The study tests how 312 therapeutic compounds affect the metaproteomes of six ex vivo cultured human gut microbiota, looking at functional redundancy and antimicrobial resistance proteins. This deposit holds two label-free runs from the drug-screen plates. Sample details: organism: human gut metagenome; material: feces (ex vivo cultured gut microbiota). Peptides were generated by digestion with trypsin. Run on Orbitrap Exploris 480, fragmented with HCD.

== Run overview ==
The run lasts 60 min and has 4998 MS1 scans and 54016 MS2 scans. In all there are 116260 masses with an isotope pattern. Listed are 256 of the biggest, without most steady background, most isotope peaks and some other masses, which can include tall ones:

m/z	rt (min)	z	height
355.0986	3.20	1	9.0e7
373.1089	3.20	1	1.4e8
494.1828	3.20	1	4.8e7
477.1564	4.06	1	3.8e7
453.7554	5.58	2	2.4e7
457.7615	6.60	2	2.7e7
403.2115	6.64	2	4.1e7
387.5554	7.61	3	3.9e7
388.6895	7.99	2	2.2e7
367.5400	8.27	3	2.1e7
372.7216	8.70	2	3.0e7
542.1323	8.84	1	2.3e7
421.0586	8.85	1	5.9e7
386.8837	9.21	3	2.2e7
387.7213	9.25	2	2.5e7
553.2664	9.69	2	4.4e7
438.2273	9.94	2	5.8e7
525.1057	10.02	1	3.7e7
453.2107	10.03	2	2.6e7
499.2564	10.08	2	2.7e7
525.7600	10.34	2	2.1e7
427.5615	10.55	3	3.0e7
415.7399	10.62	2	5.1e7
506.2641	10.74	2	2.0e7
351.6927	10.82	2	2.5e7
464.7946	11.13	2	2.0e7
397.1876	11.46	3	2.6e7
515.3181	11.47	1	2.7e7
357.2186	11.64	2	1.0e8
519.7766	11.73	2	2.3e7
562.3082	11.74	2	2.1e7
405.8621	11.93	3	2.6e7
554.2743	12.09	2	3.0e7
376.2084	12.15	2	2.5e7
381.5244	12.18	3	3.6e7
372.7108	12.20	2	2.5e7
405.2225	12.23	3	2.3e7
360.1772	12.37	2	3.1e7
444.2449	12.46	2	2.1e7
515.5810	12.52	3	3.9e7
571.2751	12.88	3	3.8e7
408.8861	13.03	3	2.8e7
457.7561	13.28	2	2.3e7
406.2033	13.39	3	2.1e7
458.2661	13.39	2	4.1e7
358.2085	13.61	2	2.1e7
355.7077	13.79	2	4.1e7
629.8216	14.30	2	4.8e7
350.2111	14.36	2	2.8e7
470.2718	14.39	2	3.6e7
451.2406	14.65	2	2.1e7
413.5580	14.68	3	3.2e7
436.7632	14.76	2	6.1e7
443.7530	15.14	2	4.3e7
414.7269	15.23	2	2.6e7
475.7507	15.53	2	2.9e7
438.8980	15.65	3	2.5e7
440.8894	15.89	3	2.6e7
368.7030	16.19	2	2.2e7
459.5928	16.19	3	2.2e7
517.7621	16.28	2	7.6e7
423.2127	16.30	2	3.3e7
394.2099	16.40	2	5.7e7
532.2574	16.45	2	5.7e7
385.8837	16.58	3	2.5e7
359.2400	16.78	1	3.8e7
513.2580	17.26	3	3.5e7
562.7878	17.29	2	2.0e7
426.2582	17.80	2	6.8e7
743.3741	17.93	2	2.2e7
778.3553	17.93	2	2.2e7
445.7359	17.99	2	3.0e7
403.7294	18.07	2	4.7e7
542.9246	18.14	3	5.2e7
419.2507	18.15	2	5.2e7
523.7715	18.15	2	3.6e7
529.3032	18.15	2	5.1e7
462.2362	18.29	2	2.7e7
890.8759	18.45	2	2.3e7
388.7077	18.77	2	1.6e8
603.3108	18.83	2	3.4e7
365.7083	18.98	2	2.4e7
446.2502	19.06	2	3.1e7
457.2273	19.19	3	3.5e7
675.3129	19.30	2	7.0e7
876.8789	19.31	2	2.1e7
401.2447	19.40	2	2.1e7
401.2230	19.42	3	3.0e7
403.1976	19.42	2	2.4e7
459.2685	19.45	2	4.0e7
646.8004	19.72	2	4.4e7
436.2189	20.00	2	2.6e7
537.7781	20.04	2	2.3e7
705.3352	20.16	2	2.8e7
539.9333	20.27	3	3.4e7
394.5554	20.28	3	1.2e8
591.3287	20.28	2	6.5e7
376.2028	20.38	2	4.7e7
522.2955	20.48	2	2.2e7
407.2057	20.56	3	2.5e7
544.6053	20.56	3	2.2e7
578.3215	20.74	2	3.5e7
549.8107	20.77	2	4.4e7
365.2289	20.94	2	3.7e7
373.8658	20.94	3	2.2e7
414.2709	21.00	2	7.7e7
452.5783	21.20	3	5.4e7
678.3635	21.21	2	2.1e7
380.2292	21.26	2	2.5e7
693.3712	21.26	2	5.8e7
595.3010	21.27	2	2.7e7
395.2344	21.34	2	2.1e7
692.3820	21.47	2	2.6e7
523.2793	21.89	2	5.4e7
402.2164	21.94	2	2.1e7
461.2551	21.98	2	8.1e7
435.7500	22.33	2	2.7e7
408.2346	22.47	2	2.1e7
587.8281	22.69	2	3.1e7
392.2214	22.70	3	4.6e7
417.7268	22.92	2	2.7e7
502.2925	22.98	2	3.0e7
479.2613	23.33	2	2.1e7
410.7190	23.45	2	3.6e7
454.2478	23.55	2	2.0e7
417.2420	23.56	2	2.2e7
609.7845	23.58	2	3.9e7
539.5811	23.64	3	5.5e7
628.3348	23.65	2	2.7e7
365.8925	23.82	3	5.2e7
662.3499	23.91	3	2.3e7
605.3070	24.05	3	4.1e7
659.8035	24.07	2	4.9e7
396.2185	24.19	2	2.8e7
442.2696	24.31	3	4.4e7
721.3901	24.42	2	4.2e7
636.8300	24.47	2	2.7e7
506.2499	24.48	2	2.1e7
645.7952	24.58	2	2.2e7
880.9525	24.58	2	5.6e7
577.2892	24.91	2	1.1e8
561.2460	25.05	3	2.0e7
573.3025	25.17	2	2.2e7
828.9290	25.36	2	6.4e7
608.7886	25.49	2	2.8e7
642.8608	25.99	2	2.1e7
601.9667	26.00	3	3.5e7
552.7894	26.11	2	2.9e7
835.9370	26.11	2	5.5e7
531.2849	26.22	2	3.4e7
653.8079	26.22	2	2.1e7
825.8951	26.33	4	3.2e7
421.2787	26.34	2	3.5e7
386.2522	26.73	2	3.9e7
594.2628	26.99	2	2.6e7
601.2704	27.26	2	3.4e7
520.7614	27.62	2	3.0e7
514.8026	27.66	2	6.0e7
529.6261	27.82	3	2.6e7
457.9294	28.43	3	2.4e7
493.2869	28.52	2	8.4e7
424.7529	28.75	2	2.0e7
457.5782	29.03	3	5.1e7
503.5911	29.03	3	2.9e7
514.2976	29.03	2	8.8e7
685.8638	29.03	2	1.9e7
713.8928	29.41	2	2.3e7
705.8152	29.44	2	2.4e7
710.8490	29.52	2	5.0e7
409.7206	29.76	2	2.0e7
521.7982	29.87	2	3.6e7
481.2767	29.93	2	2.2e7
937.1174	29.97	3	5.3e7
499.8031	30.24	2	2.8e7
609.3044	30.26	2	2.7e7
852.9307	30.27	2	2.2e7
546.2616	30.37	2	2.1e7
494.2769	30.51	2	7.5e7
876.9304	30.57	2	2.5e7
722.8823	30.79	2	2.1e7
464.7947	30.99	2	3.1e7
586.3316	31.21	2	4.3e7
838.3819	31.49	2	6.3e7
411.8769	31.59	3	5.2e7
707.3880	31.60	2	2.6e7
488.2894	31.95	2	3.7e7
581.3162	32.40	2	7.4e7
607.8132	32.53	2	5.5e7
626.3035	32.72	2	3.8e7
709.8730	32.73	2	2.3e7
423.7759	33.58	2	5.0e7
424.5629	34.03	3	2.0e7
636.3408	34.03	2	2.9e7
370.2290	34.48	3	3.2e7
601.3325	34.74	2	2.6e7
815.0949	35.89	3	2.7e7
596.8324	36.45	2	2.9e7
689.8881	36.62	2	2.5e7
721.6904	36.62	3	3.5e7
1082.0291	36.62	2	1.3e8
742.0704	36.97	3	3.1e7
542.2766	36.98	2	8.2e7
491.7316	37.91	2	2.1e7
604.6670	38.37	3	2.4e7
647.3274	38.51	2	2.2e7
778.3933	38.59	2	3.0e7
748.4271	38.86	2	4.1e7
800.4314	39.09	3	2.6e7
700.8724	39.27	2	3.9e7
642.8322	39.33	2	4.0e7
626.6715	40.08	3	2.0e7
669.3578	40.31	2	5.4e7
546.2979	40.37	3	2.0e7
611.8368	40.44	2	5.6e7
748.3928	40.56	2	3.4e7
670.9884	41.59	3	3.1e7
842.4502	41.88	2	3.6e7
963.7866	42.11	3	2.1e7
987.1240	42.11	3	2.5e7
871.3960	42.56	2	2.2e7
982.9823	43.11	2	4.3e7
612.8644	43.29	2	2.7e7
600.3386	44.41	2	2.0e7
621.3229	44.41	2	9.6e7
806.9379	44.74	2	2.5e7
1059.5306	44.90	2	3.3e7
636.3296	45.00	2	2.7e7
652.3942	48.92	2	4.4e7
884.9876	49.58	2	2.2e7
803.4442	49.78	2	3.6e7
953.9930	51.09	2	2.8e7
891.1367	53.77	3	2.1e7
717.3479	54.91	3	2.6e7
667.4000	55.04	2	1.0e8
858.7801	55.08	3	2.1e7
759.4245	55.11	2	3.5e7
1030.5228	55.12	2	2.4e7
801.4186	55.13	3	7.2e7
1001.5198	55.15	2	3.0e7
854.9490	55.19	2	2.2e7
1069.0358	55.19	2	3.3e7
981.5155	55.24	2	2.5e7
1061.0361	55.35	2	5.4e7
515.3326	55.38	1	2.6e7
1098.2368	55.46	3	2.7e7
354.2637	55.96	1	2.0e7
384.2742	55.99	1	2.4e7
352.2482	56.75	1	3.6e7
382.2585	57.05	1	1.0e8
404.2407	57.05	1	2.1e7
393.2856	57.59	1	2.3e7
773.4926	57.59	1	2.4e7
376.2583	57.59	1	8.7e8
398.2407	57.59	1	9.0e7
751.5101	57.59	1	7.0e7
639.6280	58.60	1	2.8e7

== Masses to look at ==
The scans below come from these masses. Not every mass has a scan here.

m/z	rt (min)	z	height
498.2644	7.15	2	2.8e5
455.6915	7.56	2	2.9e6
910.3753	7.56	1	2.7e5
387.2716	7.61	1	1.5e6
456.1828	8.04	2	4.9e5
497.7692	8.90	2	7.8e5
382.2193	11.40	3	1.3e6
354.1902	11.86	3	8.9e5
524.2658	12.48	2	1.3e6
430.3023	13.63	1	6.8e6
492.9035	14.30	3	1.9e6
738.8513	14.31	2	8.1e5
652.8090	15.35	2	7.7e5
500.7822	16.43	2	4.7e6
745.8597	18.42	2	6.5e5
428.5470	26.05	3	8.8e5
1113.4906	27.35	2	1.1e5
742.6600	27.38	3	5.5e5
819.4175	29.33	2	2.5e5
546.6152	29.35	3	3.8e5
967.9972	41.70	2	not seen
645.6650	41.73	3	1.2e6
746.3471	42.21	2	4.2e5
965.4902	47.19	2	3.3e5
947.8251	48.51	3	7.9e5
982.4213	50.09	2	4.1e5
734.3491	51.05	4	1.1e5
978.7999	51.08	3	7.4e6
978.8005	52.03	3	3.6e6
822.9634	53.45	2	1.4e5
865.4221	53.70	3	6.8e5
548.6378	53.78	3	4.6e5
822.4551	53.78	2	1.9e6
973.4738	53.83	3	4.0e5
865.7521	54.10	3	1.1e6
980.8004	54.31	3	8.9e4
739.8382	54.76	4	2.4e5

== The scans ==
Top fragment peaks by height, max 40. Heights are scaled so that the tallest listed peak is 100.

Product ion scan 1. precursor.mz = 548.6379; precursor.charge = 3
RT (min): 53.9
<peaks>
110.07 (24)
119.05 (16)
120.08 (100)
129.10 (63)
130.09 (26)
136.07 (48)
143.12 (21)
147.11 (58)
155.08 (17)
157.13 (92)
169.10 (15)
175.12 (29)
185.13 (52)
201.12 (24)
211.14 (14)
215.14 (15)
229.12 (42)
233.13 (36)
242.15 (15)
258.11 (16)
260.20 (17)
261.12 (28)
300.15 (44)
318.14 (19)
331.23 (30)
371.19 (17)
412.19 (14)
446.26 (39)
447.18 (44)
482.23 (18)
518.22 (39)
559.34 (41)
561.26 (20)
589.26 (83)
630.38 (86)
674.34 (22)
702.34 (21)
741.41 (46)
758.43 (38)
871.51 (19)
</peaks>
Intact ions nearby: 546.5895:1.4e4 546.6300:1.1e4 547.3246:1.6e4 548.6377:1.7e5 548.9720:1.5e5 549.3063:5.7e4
Labelled peaks: y1-H2O at 129.10 | y1-NH3 at 130.09 | imm Y at 136.07 | y1 at 147.11 | a2 at 157.13 | internal-AP at 169.10 | b2 at 185.13 | internal-LD-CO at 201.12 | internal-LD at 229.12 | internal-PY-CO at 233.13 | internal-LQ at 242.15 | internal-GEA at 258.11 | y2 at 260.20 | internal-PY at 261.12 | internal-ALD at 300.15 | internal-PYG at 318.14 | y3 at 331.23 | y4 at 446.26 | internal-PYGE at 447.18 | internal-PYGEA at 518.22 | y5 at 559.34 | internal-PYGEAA at 589.26 | y6 at 630.38 | a7 at 674.34 | b7 at 702.34 | y7-NH3 at 741.41 | y7 at 758.43
Peptide: LAPYGEAALQALDALK, 0.99

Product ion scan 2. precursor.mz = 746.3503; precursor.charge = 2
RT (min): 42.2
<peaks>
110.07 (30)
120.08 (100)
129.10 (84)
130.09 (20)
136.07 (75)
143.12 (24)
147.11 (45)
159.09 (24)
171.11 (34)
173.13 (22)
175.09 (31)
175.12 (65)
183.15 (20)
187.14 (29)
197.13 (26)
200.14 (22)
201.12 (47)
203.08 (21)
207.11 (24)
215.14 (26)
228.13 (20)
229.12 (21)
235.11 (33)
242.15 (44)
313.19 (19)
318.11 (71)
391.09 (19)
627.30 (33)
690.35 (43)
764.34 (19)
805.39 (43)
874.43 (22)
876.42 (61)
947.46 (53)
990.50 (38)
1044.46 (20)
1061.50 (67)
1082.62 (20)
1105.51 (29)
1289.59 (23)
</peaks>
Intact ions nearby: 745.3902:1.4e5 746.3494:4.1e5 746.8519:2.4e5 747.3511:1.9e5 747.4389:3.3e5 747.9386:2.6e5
Labelled peaks: a2 at 175.09 | y1 at 175.12 | b2 at 203.08 | b3 at 318.11 | y6 at 690.35 | y7 at 805.39 | y8 at 876.42 | y9 at 947.46 | b10 at 1044.46 | y10 at 1061.50
Peptide: MADLNAADIEAAMR, 0.99

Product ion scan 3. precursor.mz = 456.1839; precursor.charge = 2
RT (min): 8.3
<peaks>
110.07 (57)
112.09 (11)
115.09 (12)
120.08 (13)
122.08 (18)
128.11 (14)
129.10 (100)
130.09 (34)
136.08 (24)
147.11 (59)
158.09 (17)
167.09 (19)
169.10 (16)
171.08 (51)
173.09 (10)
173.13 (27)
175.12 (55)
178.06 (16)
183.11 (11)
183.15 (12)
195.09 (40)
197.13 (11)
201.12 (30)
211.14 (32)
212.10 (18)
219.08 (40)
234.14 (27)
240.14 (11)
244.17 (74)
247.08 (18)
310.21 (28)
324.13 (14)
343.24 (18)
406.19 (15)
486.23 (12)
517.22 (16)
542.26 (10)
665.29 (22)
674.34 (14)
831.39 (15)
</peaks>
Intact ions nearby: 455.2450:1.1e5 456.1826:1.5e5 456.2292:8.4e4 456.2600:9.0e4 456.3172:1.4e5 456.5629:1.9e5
Labelled peaks: y1-H2O at 129.10 | y1-NH3 at 130.09 | y1 at 147.11 | y4-NH3 2+ at 195.09 | a2 at 219.08 | y2 at 234.14 | b2 at 247.08 | y4 at 406.19 | y5-NH3 at 517.22 | y6 at 665.29
Peptide: DMMQGN[+0.9840]SK, 0.95

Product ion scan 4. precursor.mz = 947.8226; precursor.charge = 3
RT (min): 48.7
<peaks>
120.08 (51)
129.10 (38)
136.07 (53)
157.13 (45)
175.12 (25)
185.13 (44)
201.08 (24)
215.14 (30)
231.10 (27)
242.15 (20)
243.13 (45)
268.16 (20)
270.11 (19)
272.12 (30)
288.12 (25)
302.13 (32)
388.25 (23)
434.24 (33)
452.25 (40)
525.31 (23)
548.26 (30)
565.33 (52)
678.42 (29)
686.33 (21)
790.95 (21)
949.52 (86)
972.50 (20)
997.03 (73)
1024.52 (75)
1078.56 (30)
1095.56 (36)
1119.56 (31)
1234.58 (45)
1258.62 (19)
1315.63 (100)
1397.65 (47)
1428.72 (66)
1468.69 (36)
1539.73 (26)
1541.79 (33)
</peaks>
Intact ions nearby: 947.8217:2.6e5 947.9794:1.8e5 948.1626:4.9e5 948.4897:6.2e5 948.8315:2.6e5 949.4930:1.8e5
Labelled peaks: y1-H2O at 129.10 | imm Y at 136.07 | a2 at 157.13 | b2 at 185.13 | internal-EA at 201.08 | internal-IT at 215.14 | internal-TE at 231.10 | internal-GIA at 242.15 | internal-EL at 243.13 | b3-H2O at 268.16 | internal-AEA at 272.12 | internal-TEA at 302.13 | y4 at 388.25 | internal-PGPSL at 452.25 | y5 at 525.31 | internal-PGPSLI at 565.33 | b7 at 686.33 | y19 2+ at 997.03 | y9 at 1024.52 | y20 2+ at 1078.56 | y10 at 1095.56 | y11 at 1258.62 | y12 at 1315.63 | y13 at 1428.72
Peptide: AITEAEAYPGPSLIIGYAPC[+57.0215]ELHGIAK, 0.90

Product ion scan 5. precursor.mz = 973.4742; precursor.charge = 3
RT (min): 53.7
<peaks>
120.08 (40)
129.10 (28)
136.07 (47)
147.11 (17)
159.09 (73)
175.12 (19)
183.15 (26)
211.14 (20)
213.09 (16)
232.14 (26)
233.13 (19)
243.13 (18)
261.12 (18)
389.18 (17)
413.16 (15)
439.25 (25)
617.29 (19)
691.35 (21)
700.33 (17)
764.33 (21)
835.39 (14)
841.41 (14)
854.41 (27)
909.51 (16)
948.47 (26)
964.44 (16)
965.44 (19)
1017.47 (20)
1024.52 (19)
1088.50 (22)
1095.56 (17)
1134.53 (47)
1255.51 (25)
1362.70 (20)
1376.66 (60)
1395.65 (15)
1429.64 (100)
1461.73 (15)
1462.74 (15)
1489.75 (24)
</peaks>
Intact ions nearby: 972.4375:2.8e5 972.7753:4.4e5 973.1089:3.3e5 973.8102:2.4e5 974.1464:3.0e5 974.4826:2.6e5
Labelled peaks: imm F at 120.08 | imm Y at 136.07 | y1 at 175.12 | internal-IP-CO at 183.15 | internal-IP at 211.14 | internal-PD at 213.09 | internal-IE at 243.13 | internal-PDEA at 413.16 | y6 at 691.35 | b7 at 835.39 | y7 at 854.41 | b8 at 948.47 | y8 at 1017.47 | y9 at 1088.50 | b10 at 1134.53 | b12 at 1376.66 | y12 at 1429.64 | b13 at 1489.75
Peptide: SRIESDFLGELEIPDEAYYGVQTMR, 0.90

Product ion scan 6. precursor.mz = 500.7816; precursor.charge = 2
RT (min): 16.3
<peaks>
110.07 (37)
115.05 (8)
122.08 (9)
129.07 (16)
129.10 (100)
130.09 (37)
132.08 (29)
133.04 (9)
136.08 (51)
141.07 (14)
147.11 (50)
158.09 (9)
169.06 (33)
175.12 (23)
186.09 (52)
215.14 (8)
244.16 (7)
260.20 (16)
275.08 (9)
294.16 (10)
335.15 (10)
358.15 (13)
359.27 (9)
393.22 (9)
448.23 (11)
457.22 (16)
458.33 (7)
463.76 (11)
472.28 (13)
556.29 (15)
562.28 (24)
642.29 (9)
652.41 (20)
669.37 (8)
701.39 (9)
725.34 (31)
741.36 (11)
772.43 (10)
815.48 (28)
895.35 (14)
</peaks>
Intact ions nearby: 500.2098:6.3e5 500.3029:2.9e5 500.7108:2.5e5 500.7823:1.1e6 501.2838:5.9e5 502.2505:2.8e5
Labelled peaks: imm H at 110.07 | y1-H2O at 129.10 | y1-NH3 at 130.09 | imm Y at 136.08 | y1 at 147.11 | a2 at 158.09 | b2-NH3 at 169.06 | b2 at 186.09 | y2 at 260.20 | internal-GHV at 294.16 | internal-YGH at 358.15 | y3 at 359.27 | internal-GHVV at 393.22 | internal-YGHV at 457.22 | y4 at 458.33 | y8-NH3 2+ at 463.76 | b6 at 642.29 | y6 at 652.41 | b7 at 741.36 | y7 at 815.48
Peptide: GQYGHVVLK, 0.95; alternatively GQYGHVVIK, 0.05
I/L variants: identical fragment masses.

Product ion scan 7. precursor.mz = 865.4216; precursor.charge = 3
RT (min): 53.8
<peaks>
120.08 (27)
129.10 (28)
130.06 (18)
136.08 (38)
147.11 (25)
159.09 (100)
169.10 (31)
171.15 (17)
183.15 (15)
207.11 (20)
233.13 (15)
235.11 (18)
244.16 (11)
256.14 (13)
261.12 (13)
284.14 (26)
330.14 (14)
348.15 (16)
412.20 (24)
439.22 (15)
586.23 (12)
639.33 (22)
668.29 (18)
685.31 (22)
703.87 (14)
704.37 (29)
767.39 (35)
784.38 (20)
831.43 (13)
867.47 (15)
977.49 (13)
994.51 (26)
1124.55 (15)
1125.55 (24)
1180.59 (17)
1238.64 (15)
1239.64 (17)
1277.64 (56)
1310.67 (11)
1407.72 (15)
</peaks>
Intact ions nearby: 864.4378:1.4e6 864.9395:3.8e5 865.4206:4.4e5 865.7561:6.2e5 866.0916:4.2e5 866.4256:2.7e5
Labelled peaks: y1-H2O at 129.10 | y2-NH3 2+ at 130.06 | imm Y at 136.08 | y1 at 147.11 | imm W at 159.09 | a2 at 171.15 | internal-PY-CO at 233.13 | internal-PY at 261.12 | y4 2+ at 284.14 | internal-PYS at 348.15 | internal-PWQ at 412.20 | y3 at 439.22 | y10 2+ at 639.33 | b7-NH3 at 668.29 | b7 at 685.31 | y6 at 767.39 | b8 at 784.38 | y8-NH3 at 977.49 | y8 at 994.51 | y9 at 1180.59 | y10 at 1277.64
Peptide: VVNGEDAVPYSWPWQVSLQYEK, 0.90

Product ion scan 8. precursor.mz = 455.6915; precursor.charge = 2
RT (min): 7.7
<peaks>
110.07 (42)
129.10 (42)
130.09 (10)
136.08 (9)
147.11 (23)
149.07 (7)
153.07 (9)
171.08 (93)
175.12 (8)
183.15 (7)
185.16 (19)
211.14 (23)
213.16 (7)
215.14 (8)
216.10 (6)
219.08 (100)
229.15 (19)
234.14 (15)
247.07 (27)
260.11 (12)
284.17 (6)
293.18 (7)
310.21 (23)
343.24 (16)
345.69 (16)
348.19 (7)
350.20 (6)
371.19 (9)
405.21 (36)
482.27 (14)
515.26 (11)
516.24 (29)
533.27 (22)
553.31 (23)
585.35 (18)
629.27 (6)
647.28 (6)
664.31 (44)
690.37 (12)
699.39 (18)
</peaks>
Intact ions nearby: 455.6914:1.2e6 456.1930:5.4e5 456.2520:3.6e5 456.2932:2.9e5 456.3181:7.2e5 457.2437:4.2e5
Compared with scan 3, this peptide measures about 0.98 Da lighter. Recurring here: scan 3's b2, y1 and y2. Moved by the same mass: that scan's y4 to 405.21, y6 to 664.31.
Labelled peaks: y1-H2O at 129.10 | y1-NH3 at 130.09 | y1 at 147.11 | a2 at 219.08 | y2 at 234.14 | b2 at 247.07 | internal-MQ at 260.11 | y3 at 348.19 | y4 at 405.21 | y5-H2O at 515.26 | y5-NH3 at 516.24 | y5 at 533.27 | y6-NH3 at 647.28 | y6 at 664.31
Peptide: DMMQGNSK, 0.99

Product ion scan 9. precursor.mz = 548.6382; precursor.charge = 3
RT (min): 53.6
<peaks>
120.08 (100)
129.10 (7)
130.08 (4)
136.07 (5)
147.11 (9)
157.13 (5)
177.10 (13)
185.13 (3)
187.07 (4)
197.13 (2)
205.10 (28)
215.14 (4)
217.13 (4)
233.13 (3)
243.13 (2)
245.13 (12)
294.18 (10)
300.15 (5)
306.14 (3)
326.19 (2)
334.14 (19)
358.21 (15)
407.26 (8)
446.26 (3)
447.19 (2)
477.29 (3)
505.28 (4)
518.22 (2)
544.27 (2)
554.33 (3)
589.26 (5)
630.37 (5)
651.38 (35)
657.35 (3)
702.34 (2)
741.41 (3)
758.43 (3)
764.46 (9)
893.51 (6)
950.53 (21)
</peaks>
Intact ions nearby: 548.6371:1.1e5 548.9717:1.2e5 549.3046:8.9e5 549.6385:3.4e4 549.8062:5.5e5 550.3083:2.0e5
The same precursor as scan 1 and at about the same time. Recurring here: scan 1's b2, b7, y1, y4, y6 and y7.
Labelled peaks: y1-H2O at 129.10 | y1-NH3 at 130.08 | imm Y at 136.07 | y1 at 147.11 | a2 at 157.13 | b2 at 185.13 | y4 at 446.26 | y6 at 630.37 | b7 at 702.34 | y7-NH3 at 741.41 | y7 at 758.43
Peptide: LAPYGEAALQALDALK, 0.90
Probable co-eluting peptide: FGELPFLFK [z=2] - b2 at 205.10 | y2 at 294.18 | b3 at 334.14 | y3 at 407.26 | b5 at 544.27 | y4 at 554.33 | y5 at 651.38 | y6 at 764.46 | y7 at 893.51 | y8 at 950.53

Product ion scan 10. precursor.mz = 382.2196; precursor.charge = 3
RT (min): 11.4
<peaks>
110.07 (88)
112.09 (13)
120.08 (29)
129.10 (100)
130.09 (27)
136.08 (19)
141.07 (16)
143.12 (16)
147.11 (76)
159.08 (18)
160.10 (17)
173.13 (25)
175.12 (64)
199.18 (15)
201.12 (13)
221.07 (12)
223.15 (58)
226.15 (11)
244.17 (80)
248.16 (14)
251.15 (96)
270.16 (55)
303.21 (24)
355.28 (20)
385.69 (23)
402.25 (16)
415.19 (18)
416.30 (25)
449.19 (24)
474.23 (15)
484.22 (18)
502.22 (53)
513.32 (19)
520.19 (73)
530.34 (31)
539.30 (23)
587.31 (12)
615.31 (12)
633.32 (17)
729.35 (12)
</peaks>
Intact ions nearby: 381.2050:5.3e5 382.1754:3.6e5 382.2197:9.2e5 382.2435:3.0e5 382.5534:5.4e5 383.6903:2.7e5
Labelled peaks: imm R-NH3 at 112.09 | y1 at 175.12 | y2 at 303.21 | b3 at 415.19 | y3 at 416.30 | a4 at 474.23 | b4-H2O at 484.22 | b4 at 502.22 | y4-NH3 at 513.32 | y4 at 530.34 | a5 at 587.31 | b5 at 615.31 | b6 at 729.35
Peptide: REESLNIKR, 0.98

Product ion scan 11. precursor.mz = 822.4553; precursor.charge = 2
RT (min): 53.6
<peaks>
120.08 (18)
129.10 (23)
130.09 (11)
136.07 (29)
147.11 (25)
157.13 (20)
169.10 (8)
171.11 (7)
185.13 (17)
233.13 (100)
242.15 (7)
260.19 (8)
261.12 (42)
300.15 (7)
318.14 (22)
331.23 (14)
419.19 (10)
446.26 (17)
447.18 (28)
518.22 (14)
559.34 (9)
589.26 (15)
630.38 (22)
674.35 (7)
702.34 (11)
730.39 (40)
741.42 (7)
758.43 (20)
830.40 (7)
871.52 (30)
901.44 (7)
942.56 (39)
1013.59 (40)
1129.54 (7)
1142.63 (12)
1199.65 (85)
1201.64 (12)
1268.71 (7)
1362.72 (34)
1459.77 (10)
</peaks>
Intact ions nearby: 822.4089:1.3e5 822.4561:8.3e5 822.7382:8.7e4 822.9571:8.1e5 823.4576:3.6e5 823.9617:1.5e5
The same neutral mass as scan 9, at another charge and at about the same time. Recurring here: that scan's b2, b7, y1, y4, y6 and y7.
Labelled peaks: y1-H2O at 129.10 | y1-NH3 at 130.09 | imm Y at 136.07 | y1 at 147.11 | a2 at 157.13 | internal-AP at 169.10 | b2 at 185.13 | internal-PY-CO at 233.13 | internal-LQ at 242.15 | y2 at 260.19 | internal-PY at 261.12 | internal-ALD at 300.15 | internal-PYG at 318.14 | y3 at 331.23 | y4 at 446.26 | internal-PYGE at 447.18 | y5 at 559.34 | internal-PYGEAA at 589.26 | y6 at 630.38 | a7 at 674.35 | b7 at 702.34 | y14 2+ at 730.39 | y7-NH3 at 741.42 | y7 at 758.43 | y8 at 871.52 | y9 at 942.56 | y10 at 1013.59 | y11 at 1142.63 | y12 at 1199.65 | y13 at 1362.72 | y14 at 1459.77
Peptide: LAPYGEAALQALDALK, 0.99

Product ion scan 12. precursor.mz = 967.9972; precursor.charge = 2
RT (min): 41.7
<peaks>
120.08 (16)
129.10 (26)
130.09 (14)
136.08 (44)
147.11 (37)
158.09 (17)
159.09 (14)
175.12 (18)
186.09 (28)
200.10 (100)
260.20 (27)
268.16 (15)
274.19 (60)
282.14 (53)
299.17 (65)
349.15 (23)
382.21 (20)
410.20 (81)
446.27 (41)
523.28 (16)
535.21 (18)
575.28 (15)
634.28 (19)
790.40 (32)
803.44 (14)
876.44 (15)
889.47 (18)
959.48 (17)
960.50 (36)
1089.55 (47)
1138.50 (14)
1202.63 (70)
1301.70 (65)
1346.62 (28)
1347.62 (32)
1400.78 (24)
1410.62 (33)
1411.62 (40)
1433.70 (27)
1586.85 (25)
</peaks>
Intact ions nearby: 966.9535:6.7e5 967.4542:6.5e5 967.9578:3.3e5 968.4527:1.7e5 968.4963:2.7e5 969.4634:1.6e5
Labelled peaks: imm Y at 136.08 | a2 at 158.09 | y1 at 175.12 | b2 at 186.09 | y2 at 274.19 | b3 at 349.15 | b5 at 535.21 | y5 at 575.28 | b6 at 634.28 | y7 at 790.40 | y8 at 889.47 | precursor-NH3 2+ at 959.48 | y9 at 960.50 | y10 at 1089.55 | y11 at 1202.63 | y12 at 1301.70 | y13 at 1400.78
Peptide: NAYGEVVIEAVSKGEDVR, 0.99

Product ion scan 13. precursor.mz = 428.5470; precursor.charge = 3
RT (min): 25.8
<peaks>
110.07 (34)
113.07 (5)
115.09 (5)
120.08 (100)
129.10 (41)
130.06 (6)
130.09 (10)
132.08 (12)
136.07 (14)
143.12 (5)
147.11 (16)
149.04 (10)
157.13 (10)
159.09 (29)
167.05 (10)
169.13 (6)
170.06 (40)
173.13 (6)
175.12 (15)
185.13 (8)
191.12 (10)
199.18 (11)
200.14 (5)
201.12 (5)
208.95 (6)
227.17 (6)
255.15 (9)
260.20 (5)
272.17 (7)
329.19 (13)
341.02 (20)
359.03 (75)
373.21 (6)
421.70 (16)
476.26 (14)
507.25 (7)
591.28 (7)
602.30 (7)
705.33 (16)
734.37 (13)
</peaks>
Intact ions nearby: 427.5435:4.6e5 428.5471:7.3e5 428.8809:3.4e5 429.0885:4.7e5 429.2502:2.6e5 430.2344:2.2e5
Labelled peaks: imm H at 110.07 | imm F at 120.08 | imm W at 159.09 | y1 at 175.12 | a2 at 272.17 | y3 at 329.19 | y7 2+ at 421.70 | y4 at 476.26 | y5 at 591.28 | y6 at 705.33
Peptide: WLAAHNDFPGR, 0.99

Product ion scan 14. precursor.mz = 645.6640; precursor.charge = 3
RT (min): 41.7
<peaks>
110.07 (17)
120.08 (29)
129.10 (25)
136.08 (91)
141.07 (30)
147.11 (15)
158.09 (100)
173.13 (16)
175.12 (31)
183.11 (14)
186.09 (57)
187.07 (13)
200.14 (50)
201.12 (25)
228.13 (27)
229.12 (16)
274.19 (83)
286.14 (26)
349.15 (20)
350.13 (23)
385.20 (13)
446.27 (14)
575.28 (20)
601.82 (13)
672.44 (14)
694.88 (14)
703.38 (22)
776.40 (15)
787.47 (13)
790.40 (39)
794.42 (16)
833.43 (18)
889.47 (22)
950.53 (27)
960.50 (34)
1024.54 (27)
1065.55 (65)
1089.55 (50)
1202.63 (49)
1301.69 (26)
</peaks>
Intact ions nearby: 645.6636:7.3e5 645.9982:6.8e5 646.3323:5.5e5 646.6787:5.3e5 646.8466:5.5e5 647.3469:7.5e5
The same neutral mass as scan 12, at another charge and at about the same time. Recurring here: scan 12's y2, y5, y7, y8, y9, y10, y11 and y12.
Labelled peaks: imm Y at 136.08 | a2 at 158.09 | y1 at 175.12 | b2 at 186.09 | internal-GE at 187.07 | internal-EV-CO at 201.12 | internal-EV at 229.12 | y2 at 274.19 | internal-GEV at 286.14 | b3 at 349.15 | internal-YGE at 350.13 | internal-GEVV at 385.20 | y5 at 575.28 | y11 2+ at 601.82 | y7 at 790.40 | y8 at 889.47 | y9 at 960.50 | y10 at 1089.55 | y11 at 1202.63 | y12 at 1301.69
Peptide: NAYGEVVIEAVSKGEDVR, 0.99

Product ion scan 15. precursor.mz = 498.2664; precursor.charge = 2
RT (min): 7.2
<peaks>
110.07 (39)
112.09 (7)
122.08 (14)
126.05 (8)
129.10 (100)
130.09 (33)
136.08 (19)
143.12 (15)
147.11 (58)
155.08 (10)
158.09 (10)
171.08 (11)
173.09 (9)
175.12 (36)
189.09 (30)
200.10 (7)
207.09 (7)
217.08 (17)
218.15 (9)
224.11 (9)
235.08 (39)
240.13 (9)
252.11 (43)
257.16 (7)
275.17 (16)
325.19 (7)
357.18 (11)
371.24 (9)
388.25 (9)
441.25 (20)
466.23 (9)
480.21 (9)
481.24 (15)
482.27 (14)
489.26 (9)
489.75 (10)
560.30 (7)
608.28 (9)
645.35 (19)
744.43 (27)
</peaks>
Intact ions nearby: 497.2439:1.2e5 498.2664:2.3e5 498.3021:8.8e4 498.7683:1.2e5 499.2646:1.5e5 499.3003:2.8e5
Labelled peaks: imm H at 110.07 | y1-H2O at 129.10 | y1-NH3 at 130.09 | y1 at 147.11 | y2 at 218.15 | a2 at 224.11 | b2-NH3 at 235.08 | b2 at 252.11 | y3-H2O at 257.16 | y3 at 275.17 | internal-VEQ at 357.18 | y4 at 388.25 | y8 2+ at 441.25 | b4 at 480.21 | precursor-H2O 2+ at 489.26 | precursor-NH3 2+ at 489.75 | b5 at 608.28 | y6 at 645.35 | y7 at 744.43
Peptide: NHVEQIGAK, 0.99

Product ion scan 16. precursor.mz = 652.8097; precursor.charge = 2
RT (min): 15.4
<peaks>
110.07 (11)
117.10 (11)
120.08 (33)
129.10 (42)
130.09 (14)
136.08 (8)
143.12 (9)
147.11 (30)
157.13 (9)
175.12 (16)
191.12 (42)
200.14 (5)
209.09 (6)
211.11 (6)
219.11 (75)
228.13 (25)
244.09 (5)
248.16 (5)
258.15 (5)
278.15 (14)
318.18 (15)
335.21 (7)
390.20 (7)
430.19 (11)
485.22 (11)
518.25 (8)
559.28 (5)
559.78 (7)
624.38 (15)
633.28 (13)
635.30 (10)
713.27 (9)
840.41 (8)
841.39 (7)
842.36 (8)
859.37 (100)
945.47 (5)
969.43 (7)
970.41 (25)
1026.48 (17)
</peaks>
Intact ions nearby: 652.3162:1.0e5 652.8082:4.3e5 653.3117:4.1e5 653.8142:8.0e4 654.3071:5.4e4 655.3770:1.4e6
Labelled peaks: imm F at 120.08 | y1-H2O at 129.10 | y1-NH3 at 130.09 | y1 at 147.11 | a2 at 191.12 | internal-VQ-CO at 200.14 | b2 at 219.11 | internal-VQ at 228.13 | internal-DQ at 244.09 | y2-H2O at 258.15 | b3 at 318.18 | y3 at 390.20 | y7 2+ at 430.19 | y8-H2O 2+ at 485.22 | y4 at 518.25 | y5 at 633.28 | internal-PEDQNE at 713.27 | y7-NH3 at 842.36 | y7 at 859.37 | y8-H2O at 969.43 | y8-NH3 at 970.41
Peptide: AFVQPEDQNEK, 0.99

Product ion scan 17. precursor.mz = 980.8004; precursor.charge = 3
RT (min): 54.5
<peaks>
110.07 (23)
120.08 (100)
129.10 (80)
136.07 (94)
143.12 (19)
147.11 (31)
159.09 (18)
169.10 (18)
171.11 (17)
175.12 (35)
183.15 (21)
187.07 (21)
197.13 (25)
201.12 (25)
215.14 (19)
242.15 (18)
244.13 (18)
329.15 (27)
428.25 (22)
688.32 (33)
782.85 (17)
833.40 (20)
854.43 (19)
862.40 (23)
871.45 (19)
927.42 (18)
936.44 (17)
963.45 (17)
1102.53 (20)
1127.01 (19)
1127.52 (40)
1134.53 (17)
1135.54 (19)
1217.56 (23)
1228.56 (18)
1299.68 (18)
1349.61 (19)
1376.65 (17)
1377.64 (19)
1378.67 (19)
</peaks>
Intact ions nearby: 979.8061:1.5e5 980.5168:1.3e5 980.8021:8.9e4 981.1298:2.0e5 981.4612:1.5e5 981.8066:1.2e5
Labelled peaks: nothing assigned
Peptide: unidentified

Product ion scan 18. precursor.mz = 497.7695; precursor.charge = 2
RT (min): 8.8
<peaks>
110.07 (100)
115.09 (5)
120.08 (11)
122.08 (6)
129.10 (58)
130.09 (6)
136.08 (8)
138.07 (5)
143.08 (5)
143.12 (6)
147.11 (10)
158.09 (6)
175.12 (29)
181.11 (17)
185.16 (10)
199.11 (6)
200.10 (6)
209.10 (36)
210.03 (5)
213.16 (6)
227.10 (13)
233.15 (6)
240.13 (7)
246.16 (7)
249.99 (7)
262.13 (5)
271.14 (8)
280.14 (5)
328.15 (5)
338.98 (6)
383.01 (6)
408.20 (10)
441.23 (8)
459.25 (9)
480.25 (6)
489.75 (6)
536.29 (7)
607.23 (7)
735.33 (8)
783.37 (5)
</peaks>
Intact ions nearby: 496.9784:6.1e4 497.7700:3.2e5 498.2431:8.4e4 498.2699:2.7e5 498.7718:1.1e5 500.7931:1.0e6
Labelled peaks: imm H at 110.07 | internal-AA-CO at 115.09 | internal-AA at 143.08 | a2 at 181.11 | internal-PE-CO at 199.11 | internal-AQ at 200.10 | b2 at 209.10 | internal-PE at 227.10 | y2 at 233.15 | b3-H2O at 262.13 | internal-AAQ at 271.14 | b3 at 280.14 | internal-PET at 328.15 | b4 at 408.20 | y4-H2O at 441.23 | y4 at 459.25 | b5 at 536.29
Peptide: HAAQKPETL, 0.98

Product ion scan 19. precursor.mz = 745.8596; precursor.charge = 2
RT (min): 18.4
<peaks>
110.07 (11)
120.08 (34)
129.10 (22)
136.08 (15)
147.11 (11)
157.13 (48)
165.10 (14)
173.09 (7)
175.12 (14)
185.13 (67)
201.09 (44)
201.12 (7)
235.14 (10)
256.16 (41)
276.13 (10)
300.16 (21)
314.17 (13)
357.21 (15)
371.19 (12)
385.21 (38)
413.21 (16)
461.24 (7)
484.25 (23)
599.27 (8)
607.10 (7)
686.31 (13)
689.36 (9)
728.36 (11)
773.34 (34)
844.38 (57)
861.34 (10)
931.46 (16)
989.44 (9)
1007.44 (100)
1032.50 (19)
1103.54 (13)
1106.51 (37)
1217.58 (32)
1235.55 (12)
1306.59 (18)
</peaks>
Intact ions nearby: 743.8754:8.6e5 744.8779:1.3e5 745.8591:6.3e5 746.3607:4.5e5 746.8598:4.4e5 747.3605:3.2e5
Labelled peaks: nothing assigned
Peptide: no confident match

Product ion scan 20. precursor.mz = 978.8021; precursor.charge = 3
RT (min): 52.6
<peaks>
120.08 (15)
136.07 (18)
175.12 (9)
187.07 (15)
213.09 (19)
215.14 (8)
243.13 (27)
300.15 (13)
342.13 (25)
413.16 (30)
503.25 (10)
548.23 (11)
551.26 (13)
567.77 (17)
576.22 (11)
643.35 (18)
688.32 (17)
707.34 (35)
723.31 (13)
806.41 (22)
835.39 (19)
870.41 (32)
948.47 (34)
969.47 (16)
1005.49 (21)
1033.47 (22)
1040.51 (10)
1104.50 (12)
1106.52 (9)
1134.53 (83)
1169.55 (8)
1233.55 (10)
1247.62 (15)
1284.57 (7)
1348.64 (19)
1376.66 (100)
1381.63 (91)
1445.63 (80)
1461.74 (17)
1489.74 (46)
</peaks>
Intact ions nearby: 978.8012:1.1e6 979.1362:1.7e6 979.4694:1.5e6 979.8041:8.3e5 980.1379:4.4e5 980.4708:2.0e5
Relative to scan 5, this peptide measures about 15.98 Da heavier. Shared peaks include that scan's b7, b8, b10, b12, b13 and y1. Moved by the same mass: scan 5's y6 to 707.34, y7 to 870.41, y8 to 1033.47, y9 to 1104.50, y12 to 1445.63.
Labelled peaks: imm F at 120.08 | imm Y at 136.07 | y1 at 175.12 | internal-GE at 187.07 | internal-PD at 213.09 | internal-IE-CO at 215.14 | internal-IE at 243.13 | internal-LGE at 300.15 | internal-PDE at 342.13 | internal-PDEA at 413.16 | b9 2+ at 503.25 | y4 at 551.26 | b10 2+ at 567.77 | internal-PDEAY at 576.22 | y6-CH4SO at 643.35 | b6 at 688.32 | y6 at 707.34 | y12 2+ at 723.31 | y7-CH4SO at 806.41 | b7 at 835.39 | y7 at 870.41 | b8 at 948.47 | y8-CH4SO at 969.47 | b9 at 1005.49 | y8 at 1033.47 | y9-CH4SO at 1040.51 | y9 at 1104.50 | b10 at 1134.53 | y10-CH4SO at 1169.55 | y10 at 1233.55 | b11 at 1247.62 | y11-CH4SO at 1284.57 | b12 at 1376.66 | y12-CH4SO at 1381.63 | y12 at 1445.63 | a13 at 1461.74 | b13 at 1489.74
Peptide: SRIESDFLGELEIPDEAYYGVQTM[+15.9949]R, 0.99

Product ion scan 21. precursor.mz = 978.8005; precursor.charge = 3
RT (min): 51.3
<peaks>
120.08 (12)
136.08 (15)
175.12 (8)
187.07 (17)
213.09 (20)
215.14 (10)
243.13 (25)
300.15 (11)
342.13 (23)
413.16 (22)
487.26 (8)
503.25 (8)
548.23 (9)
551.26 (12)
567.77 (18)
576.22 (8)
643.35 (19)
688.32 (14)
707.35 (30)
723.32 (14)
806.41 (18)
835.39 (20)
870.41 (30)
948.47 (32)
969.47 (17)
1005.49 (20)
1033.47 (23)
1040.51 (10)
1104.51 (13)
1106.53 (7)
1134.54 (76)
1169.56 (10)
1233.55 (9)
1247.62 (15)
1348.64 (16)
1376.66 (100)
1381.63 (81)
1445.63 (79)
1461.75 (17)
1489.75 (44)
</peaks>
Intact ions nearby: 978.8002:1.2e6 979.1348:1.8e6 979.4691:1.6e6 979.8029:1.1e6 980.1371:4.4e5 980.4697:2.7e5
The same precursor as scan 20. Recurring here: that scan's y4, y6, y7, y8, y9, y10, y12 and y12 2+.
Labelled peaks: imm F at 120.08 | imm Y at 136.08 | y1 at 175.12 | internal-GE at 187.07 | internal-PD at 213.09 | internal-IE-CO at 215.14 | internal-IE at 243.13 | internal-LGE at 300.15 | internal-PDE at 342.13 | internal-PDEA at 413.16 | y4-CH4SO at 487.26 | b9 2+ at 503.25 | y4 at 551.26 | b10 2+ at 567.77 | internal-PDEAY at 576.22 | y6-CH4SO at 643.35 | b6 at 688.32 | y6 at 707.35 | y12 2+ at 723.32 | y7-CH4SO at 806.41 | b7 at 835.39 | y7 at 870.41 | b8 at 948.47 | y8-CH4SO at 969.47 | b9 at 1005.49 | y8 at 1033.47 | y9-CH4SO at 1040.51 | y9 at 1104.51 | b10 at 1134.54 | y10-CH4SO at 1169.56 | y10 at 1233.55 | b11 at 1247.62 | b12 at 1376.66 | y12-CH4SO at 1381.63 | y12 at 1445.63 | a13 at 1461.75 | b13 at 1489.75
Peptide: SRIESDFLGELEIPDEAYYGVQTM[+15.9949]R, 0.99

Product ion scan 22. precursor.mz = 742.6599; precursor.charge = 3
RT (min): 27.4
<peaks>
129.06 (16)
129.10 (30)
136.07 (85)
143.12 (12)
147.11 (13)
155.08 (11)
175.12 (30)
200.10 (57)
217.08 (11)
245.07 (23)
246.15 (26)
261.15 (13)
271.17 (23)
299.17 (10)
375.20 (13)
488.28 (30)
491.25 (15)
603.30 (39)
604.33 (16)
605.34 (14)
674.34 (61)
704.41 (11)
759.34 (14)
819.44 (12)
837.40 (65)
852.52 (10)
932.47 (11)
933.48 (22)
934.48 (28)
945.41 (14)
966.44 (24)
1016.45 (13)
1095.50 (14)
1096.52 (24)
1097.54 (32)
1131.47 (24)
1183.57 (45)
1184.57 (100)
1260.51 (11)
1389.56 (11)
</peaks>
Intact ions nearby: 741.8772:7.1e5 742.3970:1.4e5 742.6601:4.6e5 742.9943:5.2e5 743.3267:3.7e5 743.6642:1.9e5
Labelled peaks: internal-GA at 129.06 | imm Y at 136.07 | y1 at 175.12 | internal-DT at 217.08 | internal-DE at 245.07 | y2 at 246.15 | y3 at 375.20 | y4 at 488.28 | y5 at 603.30 | y6 at 674.34 | b7 at 759.34 | y7 at 837.40 | b9 at 945.41 | y8 at 966.44 | b10 at 1016.45 | b11 at 1131.47 | b12 at 1260.51 | b13 at 1389.56
Peptide: KELGDTDEGADEEYADLEAR, 0.99

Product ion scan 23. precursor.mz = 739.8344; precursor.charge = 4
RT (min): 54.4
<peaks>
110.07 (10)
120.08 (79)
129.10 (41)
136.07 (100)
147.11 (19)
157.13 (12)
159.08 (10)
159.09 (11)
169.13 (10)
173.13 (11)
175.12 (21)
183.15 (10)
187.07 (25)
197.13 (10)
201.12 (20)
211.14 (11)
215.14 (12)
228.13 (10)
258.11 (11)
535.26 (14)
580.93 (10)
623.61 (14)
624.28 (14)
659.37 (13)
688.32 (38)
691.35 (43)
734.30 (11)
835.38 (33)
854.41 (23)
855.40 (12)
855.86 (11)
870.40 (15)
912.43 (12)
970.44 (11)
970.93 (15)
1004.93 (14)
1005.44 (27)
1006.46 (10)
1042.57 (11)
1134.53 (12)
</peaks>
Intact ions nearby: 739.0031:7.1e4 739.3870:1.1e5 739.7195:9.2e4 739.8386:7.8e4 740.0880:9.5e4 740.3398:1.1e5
Labelled peaks: imm F at 120.08 | imm Y at 136.07 | internal-GE-CO at 159.08 | y1 at 175.12 | internal-IP-CO at 183.15 | internal-GE at 187.07 | internal-IP at 211.14 | internal-VQ at 228.13 | y4 at 535.26 | b6 at 688.32 | y6 at 691.35 | b7 at 835.38 | y7 at 854.41 | b15 2+ at 870.40 | b17 2+ at 970.44 | y17 2+ at 1004.93 | y17 2+ 13C at 1005.44 | b10 at 1134.53
Peptide: SRIESDFLGELEIPDEAYYGVQTMR and a calcium ion in place of two protons (+37.947 Da), position not fixed by the fragments, 0.40; alternatively anything else, 0.60

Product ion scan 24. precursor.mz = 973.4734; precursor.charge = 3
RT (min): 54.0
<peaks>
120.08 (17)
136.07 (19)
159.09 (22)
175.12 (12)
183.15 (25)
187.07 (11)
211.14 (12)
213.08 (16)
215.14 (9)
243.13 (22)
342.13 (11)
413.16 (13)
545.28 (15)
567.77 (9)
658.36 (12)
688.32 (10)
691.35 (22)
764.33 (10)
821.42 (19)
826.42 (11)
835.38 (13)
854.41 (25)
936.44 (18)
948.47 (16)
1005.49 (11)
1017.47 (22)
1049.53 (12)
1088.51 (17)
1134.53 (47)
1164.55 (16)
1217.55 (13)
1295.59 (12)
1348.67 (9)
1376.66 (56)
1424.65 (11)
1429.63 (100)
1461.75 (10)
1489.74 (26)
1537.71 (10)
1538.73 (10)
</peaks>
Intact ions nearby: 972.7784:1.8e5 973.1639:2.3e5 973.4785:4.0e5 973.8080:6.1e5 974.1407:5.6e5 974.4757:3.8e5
Same precursor as scan 5 and at about the same time. Recurring here: that scan's b12, b13, y1, y6, y7, y8, y9 and y12.
Labelled peaks: imm F at 120.08 | imm Y at 136.07 | y1 at 175.12 | internal-IP-CO at 183.15 | internal-GE at 187.07 | internal-IP at 211.14 | internal-PD at 213.08 | internal-IE-CO at 215.14 | internal-IE at 243.13 | internal-PDE at 342.13 | internal-PDEA at 413.16 | b10 2+ at 567.77 | b6 at 688.32 | y6 at 691.35 | b7 at 835.38 | y7 at 854.41 | b8 at 948.47 | b9 at 1005.49 | y8 at 1017.47 | y9 at 1088.51 | b10 at 1134.53 | y20-H2O 2+ at 1164.55 | y10 at 1217.55 | a12 at 1348.67 | b12 at 1376.66 | y12 at 1429.63 | a13 at 1461.75 | b13 at 1489.74
Peptide: SRIESDFLGELEIPDEAYYGVQTMR, 0.90

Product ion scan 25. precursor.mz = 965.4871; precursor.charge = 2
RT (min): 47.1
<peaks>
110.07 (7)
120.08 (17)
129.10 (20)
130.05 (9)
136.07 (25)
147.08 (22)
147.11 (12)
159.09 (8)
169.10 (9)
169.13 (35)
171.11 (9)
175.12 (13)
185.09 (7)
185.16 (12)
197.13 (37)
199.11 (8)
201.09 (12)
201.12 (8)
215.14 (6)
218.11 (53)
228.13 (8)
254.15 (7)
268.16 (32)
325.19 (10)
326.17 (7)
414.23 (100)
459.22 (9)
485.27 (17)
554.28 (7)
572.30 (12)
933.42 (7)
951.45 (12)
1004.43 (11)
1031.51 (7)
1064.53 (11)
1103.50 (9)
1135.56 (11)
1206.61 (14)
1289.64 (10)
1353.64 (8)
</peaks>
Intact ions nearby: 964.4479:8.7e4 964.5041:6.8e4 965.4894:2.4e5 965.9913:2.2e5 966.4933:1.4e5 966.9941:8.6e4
Labelled peaks: y1-NH3 at 130.05 | y1 at 147.08 | internal-AP at 169.10 | internal-PV-CO at 169.13 | internal-AV at 171.11 | b2-H2O at 185.09 | internal-PV at 197.13 | y2-NH3 at 201.09 | internal-IT at 215.14 | y2 at 218.11 | internal-VAG at 228.13 | internal-APV at 268.16 | y4 at 414.23 | b4 at 459.22 | y5 at 485.27 | b5-H2O at 554.28 | b5 at 572.30 | b9 at 1004.43 | b10 at 1103.50
Peptide: TTQQLMDDAVAGITAPVAQ, 0.90

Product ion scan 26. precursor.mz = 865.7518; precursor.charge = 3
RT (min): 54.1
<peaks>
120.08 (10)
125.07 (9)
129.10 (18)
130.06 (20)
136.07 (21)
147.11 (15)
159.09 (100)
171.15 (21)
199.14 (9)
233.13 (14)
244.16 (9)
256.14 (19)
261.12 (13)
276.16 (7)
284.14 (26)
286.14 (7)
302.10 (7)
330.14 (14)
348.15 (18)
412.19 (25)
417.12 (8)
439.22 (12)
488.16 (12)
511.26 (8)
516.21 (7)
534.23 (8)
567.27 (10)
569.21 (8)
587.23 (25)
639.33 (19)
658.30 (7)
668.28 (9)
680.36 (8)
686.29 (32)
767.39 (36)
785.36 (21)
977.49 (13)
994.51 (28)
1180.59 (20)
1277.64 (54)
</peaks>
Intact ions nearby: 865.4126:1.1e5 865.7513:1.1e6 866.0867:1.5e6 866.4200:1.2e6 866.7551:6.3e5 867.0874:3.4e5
Compared with scan 7, the neutral mass is about 0.99 Da heavier. Recurring here: scan 7's y1, y3, y4 2+, y6, y8, y9, y10 and y10 2+. Shifted by that mass: that scan's b7 to 686.29, b8 to 785.36.
Labelled peaks: y1-H2O at 129.10 | imm Y at 136.07 | y1 at 147.11 | imm W at 159.09 | a2 at 171.15 | b2 at 199.14 | internal-PY-CO at 233.13 | internal-PY at 261.12 | y2 at 276.16 | y4 2+ at 284.14 | internal-DAV at 286.14 | internal-N[+0.9840]GE at 302.10 | internal-PYS-H2O at 330.14 | internal-PYS at 348.15 | internal-PWQ at 412.19 | internal-N[+0.9840]GED at 417.12 | y3 at 439.22 | internal-PWQV at 511.26 | internal-PYSW at 534.23 | y4 at 567.27 | y10 2+ at 639.33 | a7 at 658.30 | b7-H2O at 668.28 | y5 at 680.36 | b7 at 686.29 | y6 at 767.39 | b8 at 785.36 | y8-NH3 at 977.49 | y8 at 994.51 | y9 at 1180.59 | y10 at 1277.64
Peptide: VVN[+0.9840]GEDAVPYSWPWQVSLQYEK, 0.90

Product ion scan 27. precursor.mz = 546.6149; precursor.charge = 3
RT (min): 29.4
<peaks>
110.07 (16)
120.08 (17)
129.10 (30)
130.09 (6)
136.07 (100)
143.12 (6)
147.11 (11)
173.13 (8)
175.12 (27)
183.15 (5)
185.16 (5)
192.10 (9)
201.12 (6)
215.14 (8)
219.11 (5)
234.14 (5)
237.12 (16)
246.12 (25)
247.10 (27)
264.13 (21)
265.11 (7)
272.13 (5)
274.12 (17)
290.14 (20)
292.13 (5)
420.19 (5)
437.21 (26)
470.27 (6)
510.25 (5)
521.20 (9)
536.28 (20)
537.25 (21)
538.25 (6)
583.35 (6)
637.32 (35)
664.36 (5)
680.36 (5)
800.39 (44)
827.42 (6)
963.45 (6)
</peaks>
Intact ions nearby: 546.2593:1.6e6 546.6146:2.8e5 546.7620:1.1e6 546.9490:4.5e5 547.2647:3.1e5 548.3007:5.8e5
Labelled peaks: imm F at 120.08 | y1-H2O at 129.10 | y1-NH3 at 130.09 | y1 at 147.11 | y2 at 234.14 | b4 at 470.27 | y4 at 510.25 | b5 at 583.35 | y6 at 680.36
Peptide: AREILTNC[+57.0215]GIEFSK, 0.90
Probable co-eluting peptide: QYYTVFDR [z=2] - y1 at 175.12 | y2 at 290.14 | b2 at 292.13 | y3 at 437.21 | y4 at 536.28 | y5 at 637.32 | y6 at 800.39 | y7 at 963.45

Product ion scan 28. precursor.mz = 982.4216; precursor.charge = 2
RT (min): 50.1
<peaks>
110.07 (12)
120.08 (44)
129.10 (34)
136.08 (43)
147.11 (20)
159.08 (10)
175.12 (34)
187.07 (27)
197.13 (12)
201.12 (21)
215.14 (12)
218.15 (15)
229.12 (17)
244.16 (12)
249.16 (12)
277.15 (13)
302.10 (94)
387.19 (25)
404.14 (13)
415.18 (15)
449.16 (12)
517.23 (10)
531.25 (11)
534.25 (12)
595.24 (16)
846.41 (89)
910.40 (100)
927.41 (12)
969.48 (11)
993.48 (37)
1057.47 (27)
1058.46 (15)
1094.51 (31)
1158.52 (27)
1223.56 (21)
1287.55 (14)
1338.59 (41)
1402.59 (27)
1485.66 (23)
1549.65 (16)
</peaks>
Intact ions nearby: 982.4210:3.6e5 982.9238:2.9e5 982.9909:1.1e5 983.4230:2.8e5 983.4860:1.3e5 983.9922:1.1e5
Labelled peaks: imm F at 120.08 | a2 at 159.08 | y1 at 175.12 | b2 at 187.07 | internal-DL-CO at 201.12 | internal-DL at 229.12 | b3 at 302.10 | a4 at 387.19 | b4 at 415.18 | y5-CH4SO at 531.25 | y5 at 595.24 | y8-CH4SO at 846.41 | y8 at 910.40 | y9-CH4SO at 993.48 | y9 at 1057.47 | y10-CH4SO at 1094.51 | y10 at 1158.52 | y11-CH4SO at 1223.56 | y11 at 1287.55 | y12-CH4SO at 1338.59 | y12 at 1402.59 | y13-CH4SO at 1485.66 | y13 at 1549.65
Peptide: GEDLFDETFPFAGM[+15.9949]TDR, 0.99

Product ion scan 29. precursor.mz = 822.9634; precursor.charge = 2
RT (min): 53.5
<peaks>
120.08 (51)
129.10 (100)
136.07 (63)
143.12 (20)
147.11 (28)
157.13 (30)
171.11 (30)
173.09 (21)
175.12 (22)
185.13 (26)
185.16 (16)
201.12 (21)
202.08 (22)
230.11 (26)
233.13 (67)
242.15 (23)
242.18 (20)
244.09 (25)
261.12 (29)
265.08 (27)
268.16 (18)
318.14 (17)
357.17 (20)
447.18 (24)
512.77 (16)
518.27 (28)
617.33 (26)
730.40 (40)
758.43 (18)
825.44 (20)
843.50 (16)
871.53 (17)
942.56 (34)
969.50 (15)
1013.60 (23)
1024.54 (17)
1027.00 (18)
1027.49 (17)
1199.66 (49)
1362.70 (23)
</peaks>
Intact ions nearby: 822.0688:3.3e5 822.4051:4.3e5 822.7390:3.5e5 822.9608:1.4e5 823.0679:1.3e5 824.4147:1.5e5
Labelled peaks: y1-H2O at 129.10 | imm Y at 136.07 | y1 at 147.11 | a2 at 157.13 | b2 at 185.13 | y2-H2O at 242.18 | internal-PYG at 318.14 | internal-PYGE at 447.18 | y7 at 758.43 | y8 at 871.53 | y9 at 942.56 | y10 at 1013.60 | y12 at 1199.66 | y13 at 1362.70
Peptide: LAPYGEAALQALDALK picked at isotope +1, 0.90

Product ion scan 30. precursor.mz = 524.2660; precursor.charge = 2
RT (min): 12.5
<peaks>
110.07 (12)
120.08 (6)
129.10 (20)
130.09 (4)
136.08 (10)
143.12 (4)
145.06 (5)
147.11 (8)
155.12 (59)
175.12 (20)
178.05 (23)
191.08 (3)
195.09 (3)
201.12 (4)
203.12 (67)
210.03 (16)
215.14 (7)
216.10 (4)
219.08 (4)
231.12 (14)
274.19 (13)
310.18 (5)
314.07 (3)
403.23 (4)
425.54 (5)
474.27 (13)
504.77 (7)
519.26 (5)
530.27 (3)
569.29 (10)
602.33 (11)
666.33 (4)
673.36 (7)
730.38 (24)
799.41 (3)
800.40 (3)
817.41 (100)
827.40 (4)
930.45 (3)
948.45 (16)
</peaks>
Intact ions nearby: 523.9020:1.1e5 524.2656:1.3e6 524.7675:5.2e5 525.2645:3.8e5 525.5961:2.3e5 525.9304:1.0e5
Labelled peaks: internal-SG at 145.06 | y1 at 175.12 | internal-MS-CO at 191.08 | a2 at 203.12 | internal-SGA at 216.10 | internal-MS at 219.08 | b2 at 231.12 | y2 at 274.19 | y3 at 403.23 | y4 at 474.27 | y5 at 602.33 | y6 at 673.36 | y7 at 730.38 | y8-H2O at 799.41 | y8 at 817.41 | y9-H2O at 930.45 | y9 at 948.45
Peptide: VMSGAQAEVR, 0.99

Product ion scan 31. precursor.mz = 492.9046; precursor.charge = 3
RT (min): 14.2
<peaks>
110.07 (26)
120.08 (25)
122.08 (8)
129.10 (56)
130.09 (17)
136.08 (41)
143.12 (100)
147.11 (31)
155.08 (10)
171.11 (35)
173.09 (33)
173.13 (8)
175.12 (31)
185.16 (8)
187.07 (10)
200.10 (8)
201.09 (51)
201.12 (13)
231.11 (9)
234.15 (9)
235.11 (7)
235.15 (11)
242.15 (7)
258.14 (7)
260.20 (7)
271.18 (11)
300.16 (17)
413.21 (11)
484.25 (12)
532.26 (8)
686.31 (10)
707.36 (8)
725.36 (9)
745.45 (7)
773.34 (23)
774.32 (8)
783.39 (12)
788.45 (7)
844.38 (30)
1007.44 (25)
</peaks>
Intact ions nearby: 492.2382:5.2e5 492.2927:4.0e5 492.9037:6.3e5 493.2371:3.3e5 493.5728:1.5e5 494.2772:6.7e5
Labelled peaks: imm H at 110.07 | y1-H2O at 129.10 | y1-NH3 at 130.09 | imm Y at 136.08 | a2 at 143.12 | y1 at 147.11 | b2 at 171.11 | internal-AE-CO at 173.09 | internal-DA at 187.07 | internal-AE at 201.09 | b3 at 242.15 | y2-H2O at 258.14 | internal-VAE at 300.16 | y3 at 413.21 | y4 at 484.25 | y6 at 686.31 | y7 at 773.34 | y8 at 844.38 | y9 at 1007.44
Peptide: AVAEVYASSDAHEK, 0.99

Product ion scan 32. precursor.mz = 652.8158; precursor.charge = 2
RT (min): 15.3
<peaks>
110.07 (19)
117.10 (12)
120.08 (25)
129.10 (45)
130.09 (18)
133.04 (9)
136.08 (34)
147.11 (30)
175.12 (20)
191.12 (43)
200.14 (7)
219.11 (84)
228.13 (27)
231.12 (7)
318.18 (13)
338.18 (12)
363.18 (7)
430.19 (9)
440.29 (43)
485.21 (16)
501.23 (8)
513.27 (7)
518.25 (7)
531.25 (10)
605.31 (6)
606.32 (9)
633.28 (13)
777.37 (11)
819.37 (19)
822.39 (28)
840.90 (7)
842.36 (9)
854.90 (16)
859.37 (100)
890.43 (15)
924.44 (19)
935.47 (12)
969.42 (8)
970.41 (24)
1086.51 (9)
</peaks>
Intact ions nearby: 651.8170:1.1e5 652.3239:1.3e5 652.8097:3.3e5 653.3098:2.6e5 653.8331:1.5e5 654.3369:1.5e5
The same precursor as scan 16 and at about the same time. Shared peaks include that scan's b2, b3, y1, y4, y5, y7 and y7 2+.
Labelled peaks: imm F at 120.08 | y1-H2O at 129.10 | y1-NH3 at 130.09 | y1 at 147.11 | a2 at 191.12 | internal-VQ-CO at 200.14 | b2 at 219.11 | internal-VQ at 228.13 | b3 at 318.18 | y7 2+ at 430.19 | y8-H2O 2+ at 485.21 | y4-NH3 at 501.23 | y4 at 518.25 | y5 at 633.28 | y7-NH3 at 842.36 | y7 at 859.37 | y8-H2O at 969.42 | y8-NH3 at 970.41 | y9 at 1086.51
Peptide: AFVQPEDQNEK, 0.90

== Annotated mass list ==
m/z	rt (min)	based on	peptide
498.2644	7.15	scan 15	NHVEQIGAK
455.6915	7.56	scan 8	DMMQGNSK
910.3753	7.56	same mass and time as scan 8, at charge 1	DMMQGNSK
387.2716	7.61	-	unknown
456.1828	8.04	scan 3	DMMQGN[+0.9840]SK
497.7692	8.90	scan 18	HAAQKPETL
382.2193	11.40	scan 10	REESLNIKR
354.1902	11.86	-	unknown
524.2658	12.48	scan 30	VMSGAQAEVR
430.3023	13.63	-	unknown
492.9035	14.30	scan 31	AVAEVYASSDAHEK
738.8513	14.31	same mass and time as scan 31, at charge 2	AVAEVYASSDAHEK
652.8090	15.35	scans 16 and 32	AFVQPEDQNEK
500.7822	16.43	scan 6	GQYGHVVLK
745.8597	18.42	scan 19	unknown
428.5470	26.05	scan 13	WLAAHNDFPGR
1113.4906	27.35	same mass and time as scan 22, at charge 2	KELGDTDEGADEEYADLEAR
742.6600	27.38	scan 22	KELGDTDEGADEEYADLEAR
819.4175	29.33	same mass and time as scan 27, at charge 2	AREILTNC[+57.0215]GIEFSK
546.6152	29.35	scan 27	AREILTNC[+57.0215]GIEFSK
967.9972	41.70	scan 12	NAYGEVVIEAVSKGEDVR
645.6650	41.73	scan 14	NAYGEVVIEAVSKGEDVR
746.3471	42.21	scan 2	MADLNAADIEAAMR
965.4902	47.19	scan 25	TTQQLMDDAVAGITAPVAQ
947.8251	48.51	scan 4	AITEAEAYPGPSLIIGYAPC[+57.0215]ELHGIAK
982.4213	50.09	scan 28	GEDLFDETFPFAGM[+15.9949]TDR
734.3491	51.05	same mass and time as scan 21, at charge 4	SRIESDFLGELEIPDEAYYGVQTM[+15.9949]R
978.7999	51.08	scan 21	SRIESDFLGELEIPDEAYYGVQTM[+15.9949]R
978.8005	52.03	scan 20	SRIESDFLGELEIPDEAYYGVQTM[+15.9949]R
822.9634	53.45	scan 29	LAPYGEAALQALDALK picked at isotope +1
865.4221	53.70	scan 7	VVNGEDAVPYSWPWQVSLQYEK
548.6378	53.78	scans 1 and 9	LAPYGEAALQALDALK
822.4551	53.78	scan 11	LAPYGEAALQALDALK
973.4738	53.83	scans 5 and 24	SRIESDFLGELEIPDEAYYGVQTMR
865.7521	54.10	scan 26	VVN[+0.9840]GEDAVPYSWPWQVSLQYEK
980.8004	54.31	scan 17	unknown
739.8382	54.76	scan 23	SRIESDFLGELEIPDEAYYGVQTMR plus a calcium ion in place of two protons (+37.947 Da), site not determined (only a guess)